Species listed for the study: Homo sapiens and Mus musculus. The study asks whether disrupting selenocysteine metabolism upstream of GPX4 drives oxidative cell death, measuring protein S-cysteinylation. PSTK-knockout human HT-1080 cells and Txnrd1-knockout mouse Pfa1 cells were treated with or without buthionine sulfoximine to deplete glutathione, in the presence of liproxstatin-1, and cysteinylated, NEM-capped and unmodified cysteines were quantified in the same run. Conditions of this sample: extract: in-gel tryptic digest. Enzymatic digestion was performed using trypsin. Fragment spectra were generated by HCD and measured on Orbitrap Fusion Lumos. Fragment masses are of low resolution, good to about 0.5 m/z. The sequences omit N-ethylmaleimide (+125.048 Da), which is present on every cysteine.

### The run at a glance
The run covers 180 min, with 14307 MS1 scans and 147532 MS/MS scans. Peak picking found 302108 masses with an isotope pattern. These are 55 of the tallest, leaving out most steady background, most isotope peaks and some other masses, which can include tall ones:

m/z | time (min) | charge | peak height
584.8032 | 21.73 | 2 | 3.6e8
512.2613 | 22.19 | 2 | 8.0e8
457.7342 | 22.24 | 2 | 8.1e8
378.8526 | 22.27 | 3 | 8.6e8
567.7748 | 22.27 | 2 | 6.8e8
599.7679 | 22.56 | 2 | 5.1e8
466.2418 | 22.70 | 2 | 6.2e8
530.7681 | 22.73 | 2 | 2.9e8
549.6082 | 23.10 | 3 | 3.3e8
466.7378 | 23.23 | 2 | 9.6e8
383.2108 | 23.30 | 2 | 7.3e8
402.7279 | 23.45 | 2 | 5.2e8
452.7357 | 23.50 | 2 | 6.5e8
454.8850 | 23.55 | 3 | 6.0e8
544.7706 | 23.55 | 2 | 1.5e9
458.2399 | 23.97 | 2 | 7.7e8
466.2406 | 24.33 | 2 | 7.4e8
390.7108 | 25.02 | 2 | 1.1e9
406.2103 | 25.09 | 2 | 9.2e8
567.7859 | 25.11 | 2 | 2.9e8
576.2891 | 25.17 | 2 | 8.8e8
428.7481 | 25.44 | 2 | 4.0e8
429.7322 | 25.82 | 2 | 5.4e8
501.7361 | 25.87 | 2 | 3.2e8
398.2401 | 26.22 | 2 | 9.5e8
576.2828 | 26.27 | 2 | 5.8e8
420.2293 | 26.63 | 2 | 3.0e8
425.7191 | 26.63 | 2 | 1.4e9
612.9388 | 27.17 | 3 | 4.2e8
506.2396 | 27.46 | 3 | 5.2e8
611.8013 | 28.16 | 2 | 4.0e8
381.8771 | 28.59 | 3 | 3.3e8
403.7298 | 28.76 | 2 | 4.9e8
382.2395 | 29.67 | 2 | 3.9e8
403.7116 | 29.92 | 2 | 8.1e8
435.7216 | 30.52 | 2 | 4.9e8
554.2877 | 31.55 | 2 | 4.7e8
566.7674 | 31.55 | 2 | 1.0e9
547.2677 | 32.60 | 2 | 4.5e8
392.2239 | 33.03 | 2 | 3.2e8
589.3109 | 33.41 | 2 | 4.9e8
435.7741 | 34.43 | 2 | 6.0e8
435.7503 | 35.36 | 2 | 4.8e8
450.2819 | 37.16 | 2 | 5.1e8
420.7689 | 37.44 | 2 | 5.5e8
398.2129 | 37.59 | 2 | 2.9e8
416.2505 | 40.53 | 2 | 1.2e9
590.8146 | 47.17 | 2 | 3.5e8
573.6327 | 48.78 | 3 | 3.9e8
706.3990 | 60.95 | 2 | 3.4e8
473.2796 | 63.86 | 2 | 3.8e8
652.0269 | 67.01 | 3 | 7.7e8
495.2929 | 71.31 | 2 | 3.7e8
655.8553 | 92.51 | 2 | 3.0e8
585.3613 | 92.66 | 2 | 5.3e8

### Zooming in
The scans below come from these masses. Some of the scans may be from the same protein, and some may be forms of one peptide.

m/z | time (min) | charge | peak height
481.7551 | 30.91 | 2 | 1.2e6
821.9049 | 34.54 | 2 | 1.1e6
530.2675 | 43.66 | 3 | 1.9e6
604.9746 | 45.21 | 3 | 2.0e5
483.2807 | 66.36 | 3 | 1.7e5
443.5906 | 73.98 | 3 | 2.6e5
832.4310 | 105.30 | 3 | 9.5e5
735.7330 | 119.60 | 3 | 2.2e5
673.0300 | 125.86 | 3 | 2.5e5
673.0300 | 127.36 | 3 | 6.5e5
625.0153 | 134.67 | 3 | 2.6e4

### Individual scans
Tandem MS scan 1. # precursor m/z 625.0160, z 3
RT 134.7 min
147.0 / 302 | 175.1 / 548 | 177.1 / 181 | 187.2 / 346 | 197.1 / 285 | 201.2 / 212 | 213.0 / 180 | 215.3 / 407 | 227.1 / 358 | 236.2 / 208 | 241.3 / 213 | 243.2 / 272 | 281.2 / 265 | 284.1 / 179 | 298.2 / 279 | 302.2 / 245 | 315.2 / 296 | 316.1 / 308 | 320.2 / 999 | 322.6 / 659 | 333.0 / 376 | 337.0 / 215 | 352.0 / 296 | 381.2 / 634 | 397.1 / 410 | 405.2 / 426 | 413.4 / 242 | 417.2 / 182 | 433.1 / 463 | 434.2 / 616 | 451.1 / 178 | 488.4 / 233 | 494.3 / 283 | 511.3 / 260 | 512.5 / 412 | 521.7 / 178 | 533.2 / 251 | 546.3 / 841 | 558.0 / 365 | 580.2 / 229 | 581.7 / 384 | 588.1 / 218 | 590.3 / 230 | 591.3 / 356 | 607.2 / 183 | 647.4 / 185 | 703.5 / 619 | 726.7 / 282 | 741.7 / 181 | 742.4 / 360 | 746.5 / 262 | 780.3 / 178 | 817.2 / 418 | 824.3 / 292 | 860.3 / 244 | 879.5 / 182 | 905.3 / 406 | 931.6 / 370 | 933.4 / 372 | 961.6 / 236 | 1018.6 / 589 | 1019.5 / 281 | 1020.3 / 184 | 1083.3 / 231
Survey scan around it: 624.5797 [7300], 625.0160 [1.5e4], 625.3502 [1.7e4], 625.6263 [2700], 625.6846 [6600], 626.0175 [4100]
Identified fragments:
m/z 147.0: y1
m/z 302.2: b2-18
m/z 315.2: y3-18
m/z 320.2: b2
m/z 333.0: y3
m/z 405.2: a3
m/z 433.1: b3
m/z 546.3: b4
m/z 590.3: y5
m/z 703.5: y6
m/z 742.4: b6
m/z 931.6: y8
m/z 1018.6: y9
m/z 1019.5: y9 13C
Call: (+42.01)-YNIIPVLSDILQESVK
Est. probability: 0.90
From: V-type proton ATPase subunit H (ATP6V1H, Q9UI12, Homo sapiens)

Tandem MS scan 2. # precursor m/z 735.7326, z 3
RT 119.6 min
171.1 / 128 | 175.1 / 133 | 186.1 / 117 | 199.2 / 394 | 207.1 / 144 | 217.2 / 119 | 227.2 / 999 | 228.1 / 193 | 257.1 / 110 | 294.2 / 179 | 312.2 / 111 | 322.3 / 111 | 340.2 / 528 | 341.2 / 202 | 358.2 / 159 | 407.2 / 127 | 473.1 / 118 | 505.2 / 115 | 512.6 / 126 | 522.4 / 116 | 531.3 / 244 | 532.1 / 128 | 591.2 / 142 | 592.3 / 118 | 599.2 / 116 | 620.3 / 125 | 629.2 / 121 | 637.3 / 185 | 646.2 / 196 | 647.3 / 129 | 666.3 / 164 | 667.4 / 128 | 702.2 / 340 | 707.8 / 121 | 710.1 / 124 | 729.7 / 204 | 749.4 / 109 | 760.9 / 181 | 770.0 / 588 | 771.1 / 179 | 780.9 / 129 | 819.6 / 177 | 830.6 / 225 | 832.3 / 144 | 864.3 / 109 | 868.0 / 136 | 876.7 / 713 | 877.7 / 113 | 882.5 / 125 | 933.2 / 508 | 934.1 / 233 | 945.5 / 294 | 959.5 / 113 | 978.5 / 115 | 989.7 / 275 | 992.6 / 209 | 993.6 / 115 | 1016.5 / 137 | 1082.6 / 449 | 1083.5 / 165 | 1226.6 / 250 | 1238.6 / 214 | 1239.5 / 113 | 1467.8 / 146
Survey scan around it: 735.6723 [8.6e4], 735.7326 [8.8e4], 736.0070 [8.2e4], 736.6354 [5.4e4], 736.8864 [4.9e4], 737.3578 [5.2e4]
Identified fragments:
m/z 175.1: y1
m/z 531.3: y4
m/z 591.2: y9^2+
m/z 620.3: y10^2+
m/z 646.2: y5
m/z 760.9: y13-18^2+
m/z 770.0: y13^2+
m/z 819.6: y14^2+
m/z 832.3: y6
m/z 876.7: y15^2+
m/z 933.2: y16^2+
m/z 945.5: y7
m/z 989.7: y17^2+
m/z 1082.6: y8
m/z 1083.5: y8 13C
m/z 1238.6: y10
m/z 1239.5: y10 13C
m/z 1467.8: y12
Call: (+43.01)-LALLNVATQGVHLWDLQDR
Est. probability: 0.65
From: WD repeat-containing protein 26 (WDR26, Q9H7D7, Homo sapiens), if the peptide is right

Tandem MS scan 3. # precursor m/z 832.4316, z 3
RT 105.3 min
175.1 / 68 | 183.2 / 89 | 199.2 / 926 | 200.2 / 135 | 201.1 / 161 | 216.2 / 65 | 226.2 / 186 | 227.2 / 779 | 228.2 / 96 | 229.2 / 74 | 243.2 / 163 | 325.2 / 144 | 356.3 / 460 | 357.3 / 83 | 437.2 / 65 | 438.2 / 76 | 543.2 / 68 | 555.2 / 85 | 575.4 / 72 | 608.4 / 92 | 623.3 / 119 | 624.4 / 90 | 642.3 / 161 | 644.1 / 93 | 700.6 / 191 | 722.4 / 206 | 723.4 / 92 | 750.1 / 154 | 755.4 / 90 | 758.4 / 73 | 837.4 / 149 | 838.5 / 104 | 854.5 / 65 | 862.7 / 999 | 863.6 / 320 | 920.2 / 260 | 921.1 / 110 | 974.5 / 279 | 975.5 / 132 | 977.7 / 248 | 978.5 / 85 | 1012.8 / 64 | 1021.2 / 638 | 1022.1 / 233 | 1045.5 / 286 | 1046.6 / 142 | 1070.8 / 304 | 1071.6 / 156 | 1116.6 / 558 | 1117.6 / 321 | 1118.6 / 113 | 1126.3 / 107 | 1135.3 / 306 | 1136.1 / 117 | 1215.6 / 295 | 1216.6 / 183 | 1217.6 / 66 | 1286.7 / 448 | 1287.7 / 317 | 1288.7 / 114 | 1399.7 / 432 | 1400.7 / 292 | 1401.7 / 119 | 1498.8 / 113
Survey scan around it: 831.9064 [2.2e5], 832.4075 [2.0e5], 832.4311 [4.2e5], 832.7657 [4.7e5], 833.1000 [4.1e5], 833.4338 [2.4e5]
Identified fragments:
m/z 175.1: y1
m/z 199.2: a2
m/z 227.2: b2
m/z 356.3: b3
m/z 357.3: b3 13C
m/z 438.2: b4-17
m/z 543.2: y15^3+
m/z 575.4: y16^3+
m/z 608.4: y11^2+
m/z 623.3: y5
m/z 644.1: y12^2+
m/z 700.6: y13^2+
m/z 722.4: y6
m/z 723.4: y6 13C
m/z 750.1: y14^2+
m/z 837.4: y7
m/z 838.5: y7 13C
m/z 862.7: y16^2+
m/z 920.2: y17^2+
m/z 974.5: y8
m/z 975.5: y8 13C
m/z 977.7: y18^2+
m/z 1021.2: y19^2+
m/z 1045.5: y9
m/z 1046.6: y9 13C
m/z 1070.8: y20^2+
m/z 1116.6: y10
m/z 1117.6: y10 13C
m/z 1135.3: y21^2+
m/z 1215.6: y11
m/z 1216.6: y11 13C
m/z 1286.7: y12
m/z 1287.7: y12 13C
m/z 1399.7: y13
m/z 1400.7: y13 13C
m/z 1498.8: y14
Call: LLEVSDDPQVLAVAAHDVGEYVR
Est. probability: 0.99
From: V-type proton ATPase subunit H (ATP6V1H, Q9UI12, Homo sapiens)

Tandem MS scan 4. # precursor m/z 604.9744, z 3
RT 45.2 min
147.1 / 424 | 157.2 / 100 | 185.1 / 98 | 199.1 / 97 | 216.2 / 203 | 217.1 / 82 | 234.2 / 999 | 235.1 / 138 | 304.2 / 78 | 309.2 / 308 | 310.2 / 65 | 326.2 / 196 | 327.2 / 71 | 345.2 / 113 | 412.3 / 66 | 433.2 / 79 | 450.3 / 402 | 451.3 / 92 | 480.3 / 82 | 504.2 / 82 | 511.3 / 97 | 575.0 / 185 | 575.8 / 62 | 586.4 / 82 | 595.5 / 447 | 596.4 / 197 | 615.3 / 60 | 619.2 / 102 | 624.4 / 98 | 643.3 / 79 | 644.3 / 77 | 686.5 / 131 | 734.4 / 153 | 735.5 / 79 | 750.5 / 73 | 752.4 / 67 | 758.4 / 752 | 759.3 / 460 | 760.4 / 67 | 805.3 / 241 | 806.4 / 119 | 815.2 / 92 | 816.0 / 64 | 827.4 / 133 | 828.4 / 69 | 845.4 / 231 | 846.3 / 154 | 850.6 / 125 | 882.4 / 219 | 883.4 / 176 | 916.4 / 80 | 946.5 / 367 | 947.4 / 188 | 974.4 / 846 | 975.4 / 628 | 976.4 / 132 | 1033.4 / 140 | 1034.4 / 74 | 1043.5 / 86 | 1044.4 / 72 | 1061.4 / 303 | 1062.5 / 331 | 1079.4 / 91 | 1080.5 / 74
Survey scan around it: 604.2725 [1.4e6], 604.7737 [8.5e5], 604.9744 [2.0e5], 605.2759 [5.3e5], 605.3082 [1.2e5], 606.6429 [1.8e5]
Identified fragments:
m/z 157.2: y1-18
m/z 304.2: y2
m/z 412.3: b3
m/z 433.2: y3
m/z 504.2: y4
m/z 511.3: b4
m/z 586.4: y10-18^2+
m/z 595.5: y10^2+
m/z 619.2: y5
m/z 624.4: b5
m/z 734.4: y6
m/z 752.4: b6
m/z 805.3: y7
m/z 806.4: y7 13C
m/z 916.4: y8-17
m/z 1061.4: y9
Call: (+42.01)-KIQVLQQQADDAEER
Est. probability: 0.50
Also possible: K(+42.01)IQVLQQQADDAEER (0.25)
Localization is not certain.
From: Isoform 2 of Tropomyosin alpha-3 chain (TPM3, P06753-2, Homo sapiens) (or a close relative), if the peptide is right

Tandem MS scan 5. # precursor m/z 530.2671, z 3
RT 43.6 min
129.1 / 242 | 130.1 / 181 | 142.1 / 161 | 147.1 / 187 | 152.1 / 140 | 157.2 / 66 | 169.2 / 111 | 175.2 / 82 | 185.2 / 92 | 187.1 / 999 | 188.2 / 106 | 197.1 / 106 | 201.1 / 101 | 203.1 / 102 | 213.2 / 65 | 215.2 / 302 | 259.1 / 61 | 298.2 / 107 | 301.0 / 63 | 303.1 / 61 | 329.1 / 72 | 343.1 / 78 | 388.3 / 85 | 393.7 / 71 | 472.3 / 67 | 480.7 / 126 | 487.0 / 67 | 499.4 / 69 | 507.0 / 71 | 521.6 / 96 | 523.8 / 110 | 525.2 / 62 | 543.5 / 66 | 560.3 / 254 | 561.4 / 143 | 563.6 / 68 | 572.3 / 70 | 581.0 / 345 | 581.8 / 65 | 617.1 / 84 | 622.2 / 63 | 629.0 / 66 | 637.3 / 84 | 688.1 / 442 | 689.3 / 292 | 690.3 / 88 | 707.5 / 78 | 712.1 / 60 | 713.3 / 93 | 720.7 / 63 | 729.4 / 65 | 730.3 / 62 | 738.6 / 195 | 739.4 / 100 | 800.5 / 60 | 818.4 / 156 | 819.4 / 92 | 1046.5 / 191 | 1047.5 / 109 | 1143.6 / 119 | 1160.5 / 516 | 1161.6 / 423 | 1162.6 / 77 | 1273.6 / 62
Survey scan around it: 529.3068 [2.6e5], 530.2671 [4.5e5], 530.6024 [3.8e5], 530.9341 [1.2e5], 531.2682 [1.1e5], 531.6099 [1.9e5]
Identified fragments:
m/z 129.1: y1-18
m/z 147.1: y1
m/z 187.1: a2
m/z 197.1: b2-18
m/z 215.2: b2
m/z 298.2: b3-18
m/z 388.3: y3
m/z 523.8: y8^2+
m/z 560.3: y5
m/z 581.0: y9^2+
m/z 637.3: y10^2+
m/z 688.1: y11^2+
m/z 689.3: y6
m/z 690.3: y6 13C
m/z 713.3: b12-17^2+ or b12-18^2+
m/z 729.4: y12-18^2+
m/z 738.6: y12^2+
m/z 800.5: y7-18
m/z 818.4: y7
m/z 819.4: y7 13C
m/z 1046.5: y8
m/z 1047.5: y8 13C
m/z 1143.6: y9-17
m/z 1160.5: y9
m/z 1161.6: y9 13C
m/z 1273.6: y10
Call: LTTINCEEGDKLK
Est. probability: 0.99
From: Gamma-interferon-inducible protein 16 (IFI16, Q16666, Homo sapiens)

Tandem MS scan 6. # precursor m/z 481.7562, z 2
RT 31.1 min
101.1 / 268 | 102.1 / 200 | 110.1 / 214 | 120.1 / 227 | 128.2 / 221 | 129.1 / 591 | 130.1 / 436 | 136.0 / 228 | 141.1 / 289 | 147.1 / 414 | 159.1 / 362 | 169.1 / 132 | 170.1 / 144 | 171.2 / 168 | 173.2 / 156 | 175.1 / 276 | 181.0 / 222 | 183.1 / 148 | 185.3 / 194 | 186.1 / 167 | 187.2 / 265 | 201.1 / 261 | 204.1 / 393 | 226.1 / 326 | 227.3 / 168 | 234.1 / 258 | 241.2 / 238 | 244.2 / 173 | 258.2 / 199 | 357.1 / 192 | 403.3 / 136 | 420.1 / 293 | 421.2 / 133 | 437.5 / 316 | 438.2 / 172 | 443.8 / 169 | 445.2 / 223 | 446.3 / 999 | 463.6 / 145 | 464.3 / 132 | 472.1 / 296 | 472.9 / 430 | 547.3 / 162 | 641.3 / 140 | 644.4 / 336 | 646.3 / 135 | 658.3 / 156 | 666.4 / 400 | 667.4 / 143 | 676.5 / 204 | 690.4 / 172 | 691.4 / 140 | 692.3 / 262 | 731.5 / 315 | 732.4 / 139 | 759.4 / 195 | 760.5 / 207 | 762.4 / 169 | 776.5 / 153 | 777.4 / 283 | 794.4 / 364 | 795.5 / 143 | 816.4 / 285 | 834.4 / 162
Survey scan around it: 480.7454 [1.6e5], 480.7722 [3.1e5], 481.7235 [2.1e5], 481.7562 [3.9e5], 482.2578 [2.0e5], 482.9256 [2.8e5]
Identified fragments:
m/z 120.1: immonium F
m/z 129.1: y1-18
m/z 147.1: y1
m/z 204.1: y2
m/z 403.3: b3
m/z 445.2: y5
m/z 472.9: p-18^2+
m/z 646.3: b6
m/z 759.4: b7
m/z 816.4: b8
Call: (+42.01)-FRGDAGLGK
Est. probability: 0.70
From: Gamma-interferon-inducible protein 16 (IFI16, Q16666, Homo sapiens), if the peptide is right

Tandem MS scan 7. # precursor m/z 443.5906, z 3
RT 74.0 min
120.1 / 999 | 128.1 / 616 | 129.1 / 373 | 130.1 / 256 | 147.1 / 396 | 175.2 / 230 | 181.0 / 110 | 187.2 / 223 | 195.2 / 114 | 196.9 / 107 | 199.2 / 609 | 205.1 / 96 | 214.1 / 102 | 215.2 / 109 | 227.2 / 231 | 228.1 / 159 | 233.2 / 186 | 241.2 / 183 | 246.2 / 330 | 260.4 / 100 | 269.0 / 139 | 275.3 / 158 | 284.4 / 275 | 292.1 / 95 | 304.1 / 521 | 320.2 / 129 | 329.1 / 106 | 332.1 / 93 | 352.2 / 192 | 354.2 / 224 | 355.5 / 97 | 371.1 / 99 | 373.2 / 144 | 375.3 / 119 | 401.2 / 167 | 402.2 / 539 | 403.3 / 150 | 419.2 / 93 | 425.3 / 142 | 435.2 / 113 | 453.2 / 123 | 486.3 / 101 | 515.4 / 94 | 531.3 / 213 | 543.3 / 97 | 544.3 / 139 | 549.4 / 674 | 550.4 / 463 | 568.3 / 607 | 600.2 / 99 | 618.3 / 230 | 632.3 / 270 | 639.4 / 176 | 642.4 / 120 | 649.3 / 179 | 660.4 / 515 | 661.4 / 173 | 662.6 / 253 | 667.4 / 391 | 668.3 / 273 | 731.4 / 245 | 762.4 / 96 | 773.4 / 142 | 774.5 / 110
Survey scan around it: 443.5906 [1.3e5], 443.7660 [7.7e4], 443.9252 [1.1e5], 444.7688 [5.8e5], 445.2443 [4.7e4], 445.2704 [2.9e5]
Identified fragments:
m/z 120.1: immonium F
m/z 147.1: y1
m/z 187.2: a2
m/z 215.2: b2
m/z 227.2: b4^2+
m/z 246.2: y2
m/z 275.3: y5^2+
m/z 352.2: b3
m/z 402.2: y4
m/z 403.3: y4 13C
m/z 435.2: b4-18
m/z 453.2: b4
m/z 531.3: y5-18
m/z 549.4: y5
m/z 568.3: b5
m/z 667.4: b6
m/z 762.4: b7-18
Call: TIHTDVLFGVVK
Est. probability: 0.99
From: ATP-dependent RNA helicase DHX33 (DHX33, Q9H6R0, Homo sapiens)

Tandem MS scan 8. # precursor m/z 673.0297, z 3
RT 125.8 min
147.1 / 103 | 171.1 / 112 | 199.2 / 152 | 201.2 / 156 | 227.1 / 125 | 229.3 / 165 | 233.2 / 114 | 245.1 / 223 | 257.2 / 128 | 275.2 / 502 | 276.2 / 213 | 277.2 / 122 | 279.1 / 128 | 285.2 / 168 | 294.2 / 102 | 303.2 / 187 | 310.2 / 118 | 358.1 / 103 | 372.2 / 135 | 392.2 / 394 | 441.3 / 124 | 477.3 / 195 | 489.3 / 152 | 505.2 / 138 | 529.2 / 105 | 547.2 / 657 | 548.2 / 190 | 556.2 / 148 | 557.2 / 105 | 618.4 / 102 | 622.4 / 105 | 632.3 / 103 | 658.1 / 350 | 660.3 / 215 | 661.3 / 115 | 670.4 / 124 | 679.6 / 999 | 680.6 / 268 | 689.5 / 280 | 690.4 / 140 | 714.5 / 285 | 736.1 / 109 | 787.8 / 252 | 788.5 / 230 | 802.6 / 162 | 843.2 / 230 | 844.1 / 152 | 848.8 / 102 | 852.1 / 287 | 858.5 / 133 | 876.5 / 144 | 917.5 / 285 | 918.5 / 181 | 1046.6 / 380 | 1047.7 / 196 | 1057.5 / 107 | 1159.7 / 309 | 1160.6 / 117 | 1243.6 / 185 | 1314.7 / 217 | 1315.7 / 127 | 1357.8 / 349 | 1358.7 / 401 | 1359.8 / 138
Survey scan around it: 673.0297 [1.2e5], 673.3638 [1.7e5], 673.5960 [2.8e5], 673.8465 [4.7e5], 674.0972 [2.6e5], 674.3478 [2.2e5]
Identified fragments:
m/z 147.1: y1
m/z 257.2: y2-18
m/z 275.2: y2
m/z 285.2: b2-18
m/z 303.2: b2
m/z 477.3: b8-18^2+
m/z 489.3: y4
m/z 547.2: b4
m/z 548.2: b4 13C
m/z 618.4: y5
m/z 632.3: a5
m/z 660.3: b5
m/z 661.3: b5 13C
m/z 670.4: y12-18^2+
m/z 679.6: y12^2+
m/z 689.5: y6
m/z 690.4: y6 13C
m/z 736.1: y13^2+
m/z 802.6: y7
m/z 858.5: b7
m/z 917.5: y8
m/z 918.5: y8 13C
m/z 1046.6: y9
m/z 1047.7: y9 13C
m/z 1159.7: y10
m/z 1160.6: y10 13C
m/z 1357.8: y12
Call: (+42.01)-IFEDIPTLEDLAETLKK
Est. probability: 0.85
From: Gamma-interferon-inducible protein 16 (IFI16, Q16666, Homo sapiens)

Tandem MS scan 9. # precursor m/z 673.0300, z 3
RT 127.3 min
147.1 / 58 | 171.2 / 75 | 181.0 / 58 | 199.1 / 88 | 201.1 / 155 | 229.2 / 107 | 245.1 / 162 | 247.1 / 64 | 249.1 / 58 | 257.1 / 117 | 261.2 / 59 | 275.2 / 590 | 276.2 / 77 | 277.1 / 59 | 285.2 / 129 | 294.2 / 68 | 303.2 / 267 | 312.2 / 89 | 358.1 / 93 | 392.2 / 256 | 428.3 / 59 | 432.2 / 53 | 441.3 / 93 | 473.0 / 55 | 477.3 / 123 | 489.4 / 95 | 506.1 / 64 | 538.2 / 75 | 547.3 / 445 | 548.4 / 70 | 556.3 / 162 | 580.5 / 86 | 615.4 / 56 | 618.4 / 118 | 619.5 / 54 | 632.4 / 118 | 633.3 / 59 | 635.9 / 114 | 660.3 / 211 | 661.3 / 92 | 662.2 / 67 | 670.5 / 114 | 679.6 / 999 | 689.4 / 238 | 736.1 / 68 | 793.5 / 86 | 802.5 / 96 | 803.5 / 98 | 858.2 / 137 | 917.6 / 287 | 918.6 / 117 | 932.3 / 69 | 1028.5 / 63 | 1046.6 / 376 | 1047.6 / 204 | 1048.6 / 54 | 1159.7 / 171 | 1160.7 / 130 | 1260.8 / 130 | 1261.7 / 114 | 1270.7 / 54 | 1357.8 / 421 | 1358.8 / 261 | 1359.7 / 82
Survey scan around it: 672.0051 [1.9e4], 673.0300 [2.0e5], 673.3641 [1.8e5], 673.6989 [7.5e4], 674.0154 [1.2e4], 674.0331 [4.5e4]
Same precursor as scan 8. Recurring here: that scan's y6, y7, y8, y9, y10, y12, y12^2+ and y13^2+.
Identified fragments:
m/z 147.1: y1
m/z 257.1: y2-18
m/z 275.2: y2 or a2
m/z 285.2: b2-18
m/z 303.2: b2
m/z 432.2: b3
m/z 477.3: b8-18^2+
m/z 489.4: y4
m/z 547.3: b4
m/z 548.4: b4 13C
m/z 580.5: y10^2+
m/z 618.4: y5
m/z 619.5: y5 13C
m/z 632.4: a5
m/z 660.3: b5
m/z 661.3: b5 13C
m/z 670.5: y12-18^2+
m/z 679.6: y12^2+
m/z 689.4: y6
m/z 736.1: y13^2+
m/z 793.5: y14^2+
m/z 802.5: y7
m/z 858.2: y15^2+
m/z 917.6: y8
m/z 918.6: y8 13C
m/z 1046.6: y9
m/z 1047.6: y9 13C
m/z 1159.7: y10
m/z 1160.7: y10 13C
m/z 1260.8: y11
m/z 1261.7: y11 13C
m/z 1357.8: y12
m/z 1358.8: y12 13C
Call: (+42.01)-IFEDIPTLEDLAETLKK
Est. probability: 0.85
From: Gamma-interferon-inducible protein 16 (IFI16, Q16666, Homo sapiens)

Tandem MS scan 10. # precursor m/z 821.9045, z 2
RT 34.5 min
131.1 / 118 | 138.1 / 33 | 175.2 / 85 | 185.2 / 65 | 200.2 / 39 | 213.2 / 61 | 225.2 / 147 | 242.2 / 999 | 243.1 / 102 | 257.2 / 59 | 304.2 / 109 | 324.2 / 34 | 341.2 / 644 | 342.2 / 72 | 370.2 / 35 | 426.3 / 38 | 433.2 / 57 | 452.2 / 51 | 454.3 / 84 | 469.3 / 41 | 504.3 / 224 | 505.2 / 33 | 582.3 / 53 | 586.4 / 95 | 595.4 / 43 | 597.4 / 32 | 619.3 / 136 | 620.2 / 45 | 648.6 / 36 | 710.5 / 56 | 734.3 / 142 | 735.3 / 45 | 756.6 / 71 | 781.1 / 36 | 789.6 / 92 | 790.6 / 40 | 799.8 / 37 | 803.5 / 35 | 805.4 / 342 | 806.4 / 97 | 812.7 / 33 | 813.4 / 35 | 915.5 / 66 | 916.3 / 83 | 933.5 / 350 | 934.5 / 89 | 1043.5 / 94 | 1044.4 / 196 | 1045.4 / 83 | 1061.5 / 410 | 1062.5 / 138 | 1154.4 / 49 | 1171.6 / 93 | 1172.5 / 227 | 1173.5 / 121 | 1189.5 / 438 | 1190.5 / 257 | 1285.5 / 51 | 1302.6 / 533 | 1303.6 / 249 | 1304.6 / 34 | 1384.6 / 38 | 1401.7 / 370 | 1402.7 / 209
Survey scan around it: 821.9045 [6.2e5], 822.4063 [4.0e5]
Identified fragments:
m/z 175.2: y1
m/z 225.2: b2-17
m/z 242.2: b2
m/z 304.2: y2
m/z 324.2: b3-17
m/z 341.2: b3
m/z 426.3: a4
m/z 433.2: y3
m/z 454.3: b4
m/z 504.3: y4
m/z 505.2: y4 13C
m/z 582.3: b5
m/z 586.4: y10-18^2+
m/z 595.4: y10^2+
m/z 619.3: y5
m/z 620.2: y5 13C
m/z 710.5: b6
m/z 734.3: y6
m/z 735.3: y6 13C
m/z 805.4: y7
m/z 806.4: y7 13C
m/z 915.5: y8-18
m/z 916.3: y8-17
m/z 933.5: y8
m/z 934.5: y8 13C
m/z 1043.5: y9-18
m/z 1044.4: y9-17
m/z 1045.4: y9-17 13C
m/z 1061.5: y9
m/z 1062.5: y9 13C
m/z 1171.6: y10-18
m/z 1172.5: y10-17
m/z 1173.5: y10-17 13C
m/z 1189.5: y10
m/z 1190.5: y10 13C
m/z 1285.5: y11-17
m/z 1302.6: y11
m/z 1303.6: y11 13C
m/z 1401.7: y12
m/z 1402.7: y12 13C
Call: IQVLQQQADDAEER
Est. probability: 0.99
From: Isoform 2 of Tropomyosin alpha-3 chain (TPM3, P06753-2, Homo sapiens) (or a close relative)

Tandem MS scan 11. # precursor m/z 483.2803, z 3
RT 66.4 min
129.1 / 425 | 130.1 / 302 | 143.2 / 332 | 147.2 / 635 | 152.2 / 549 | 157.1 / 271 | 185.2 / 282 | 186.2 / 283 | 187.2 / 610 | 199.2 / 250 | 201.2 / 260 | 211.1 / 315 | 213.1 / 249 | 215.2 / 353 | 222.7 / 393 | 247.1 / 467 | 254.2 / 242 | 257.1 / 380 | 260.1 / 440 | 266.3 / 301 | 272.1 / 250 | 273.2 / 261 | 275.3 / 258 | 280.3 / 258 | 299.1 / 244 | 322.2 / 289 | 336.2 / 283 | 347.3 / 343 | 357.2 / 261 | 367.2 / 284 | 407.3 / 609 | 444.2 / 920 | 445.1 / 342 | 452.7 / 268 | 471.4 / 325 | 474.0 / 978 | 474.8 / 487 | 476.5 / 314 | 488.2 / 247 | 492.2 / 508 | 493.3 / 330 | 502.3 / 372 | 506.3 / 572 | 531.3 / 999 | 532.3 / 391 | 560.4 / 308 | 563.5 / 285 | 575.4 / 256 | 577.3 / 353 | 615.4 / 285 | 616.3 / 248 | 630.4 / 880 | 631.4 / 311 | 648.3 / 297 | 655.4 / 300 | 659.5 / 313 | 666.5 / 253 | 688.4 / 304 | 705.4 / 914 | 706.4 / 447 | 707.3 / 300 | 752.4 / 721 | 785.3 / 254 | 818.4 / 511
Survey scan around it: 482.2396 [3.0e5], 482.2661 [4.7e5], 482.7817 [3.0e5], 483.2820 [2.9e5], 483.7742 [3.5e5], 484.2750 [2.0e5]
Identified fragments:
m/z 129.1: y1-18
m/z 147.2: y1
m/z 260.1: y2
m/z 347.3: y3
m/z 407.3: b3
m/z 444.2: y4
m/z 445.1: y4 13C
m/z 488.2: b4-18
m/z 506.3: b4
m/z 531.3: y5
m/z 532.3: y5 13C
m/z 577.3: b5
m/z 630.4: y6
m/z 631.4: y6 13C
m/z 648.3: b6
m/z 705.4: b7
m/z 706.4: b7 13C
m/z 818.4: b8
Call: (+42.01)-LNHVAAGLVSPSLK
Est. probability: 0.80
From: Serine/arginine-rich splicing factor 11 (SRSF11, Q05519, Homo sapiens), if the peptide is right

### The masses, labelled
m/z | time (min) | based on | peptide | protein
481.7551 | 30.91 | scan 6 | (+42.01)-FRGDAGLGK (uncertain) | IFI16, if the peptide is right
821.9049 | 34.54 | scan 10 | IQVLQQQADDAEER | TPM3 (or a close relative)
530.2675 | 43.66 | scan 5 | LTTINCEEGDKLK | IFI16
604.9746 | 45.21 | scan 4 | (+42.01)-KIQVLQQQADDAEER (uncertain) | TPM3 (or a close relative), if the peptide is right
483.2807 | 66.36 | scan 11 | (+42.01)-LNHVAAGLVSPSLK (uncertain) | SRSF11, if the peptide is right
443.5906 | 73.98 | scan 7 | TIHTDVLFGVVK | DHX33
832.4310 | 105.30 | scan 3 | LLEVSDDPQVLAVAAHDVGEYVR | ATP6V1H
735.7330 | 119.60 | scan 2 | (+43.01)-LALLNVATQGVHLWDLQDR (uncertain) | WDR26, if the peptide is right
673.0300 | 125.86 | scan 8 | (+42.01)-IFEDIPTLEDLAETLKK | IFI16
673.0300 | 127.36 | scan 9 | (+42.01)-IFEDIPTLEDLAETLKK | IFI16
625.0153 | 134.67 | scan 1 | (+42.01)-YNIIPVLSDILQESVK | ATP6V1H

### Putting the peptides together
- Scans 1 and 3: 2 peptides of V-type proton ATPase subunit H (ATP6V1H, Q9UI12, Homo sapiens). These scans cover residues 263-278 and 397-419 of its 483 residues.
- Scans 5, 8 and 9: 2 peptides of Gamma-interferon-inducible protein 16 (IFI16, Q16666, Homo sapiens). These scans cover residues 68-84 and 722-734 of its 785 residues. Scan 6 may belong here too.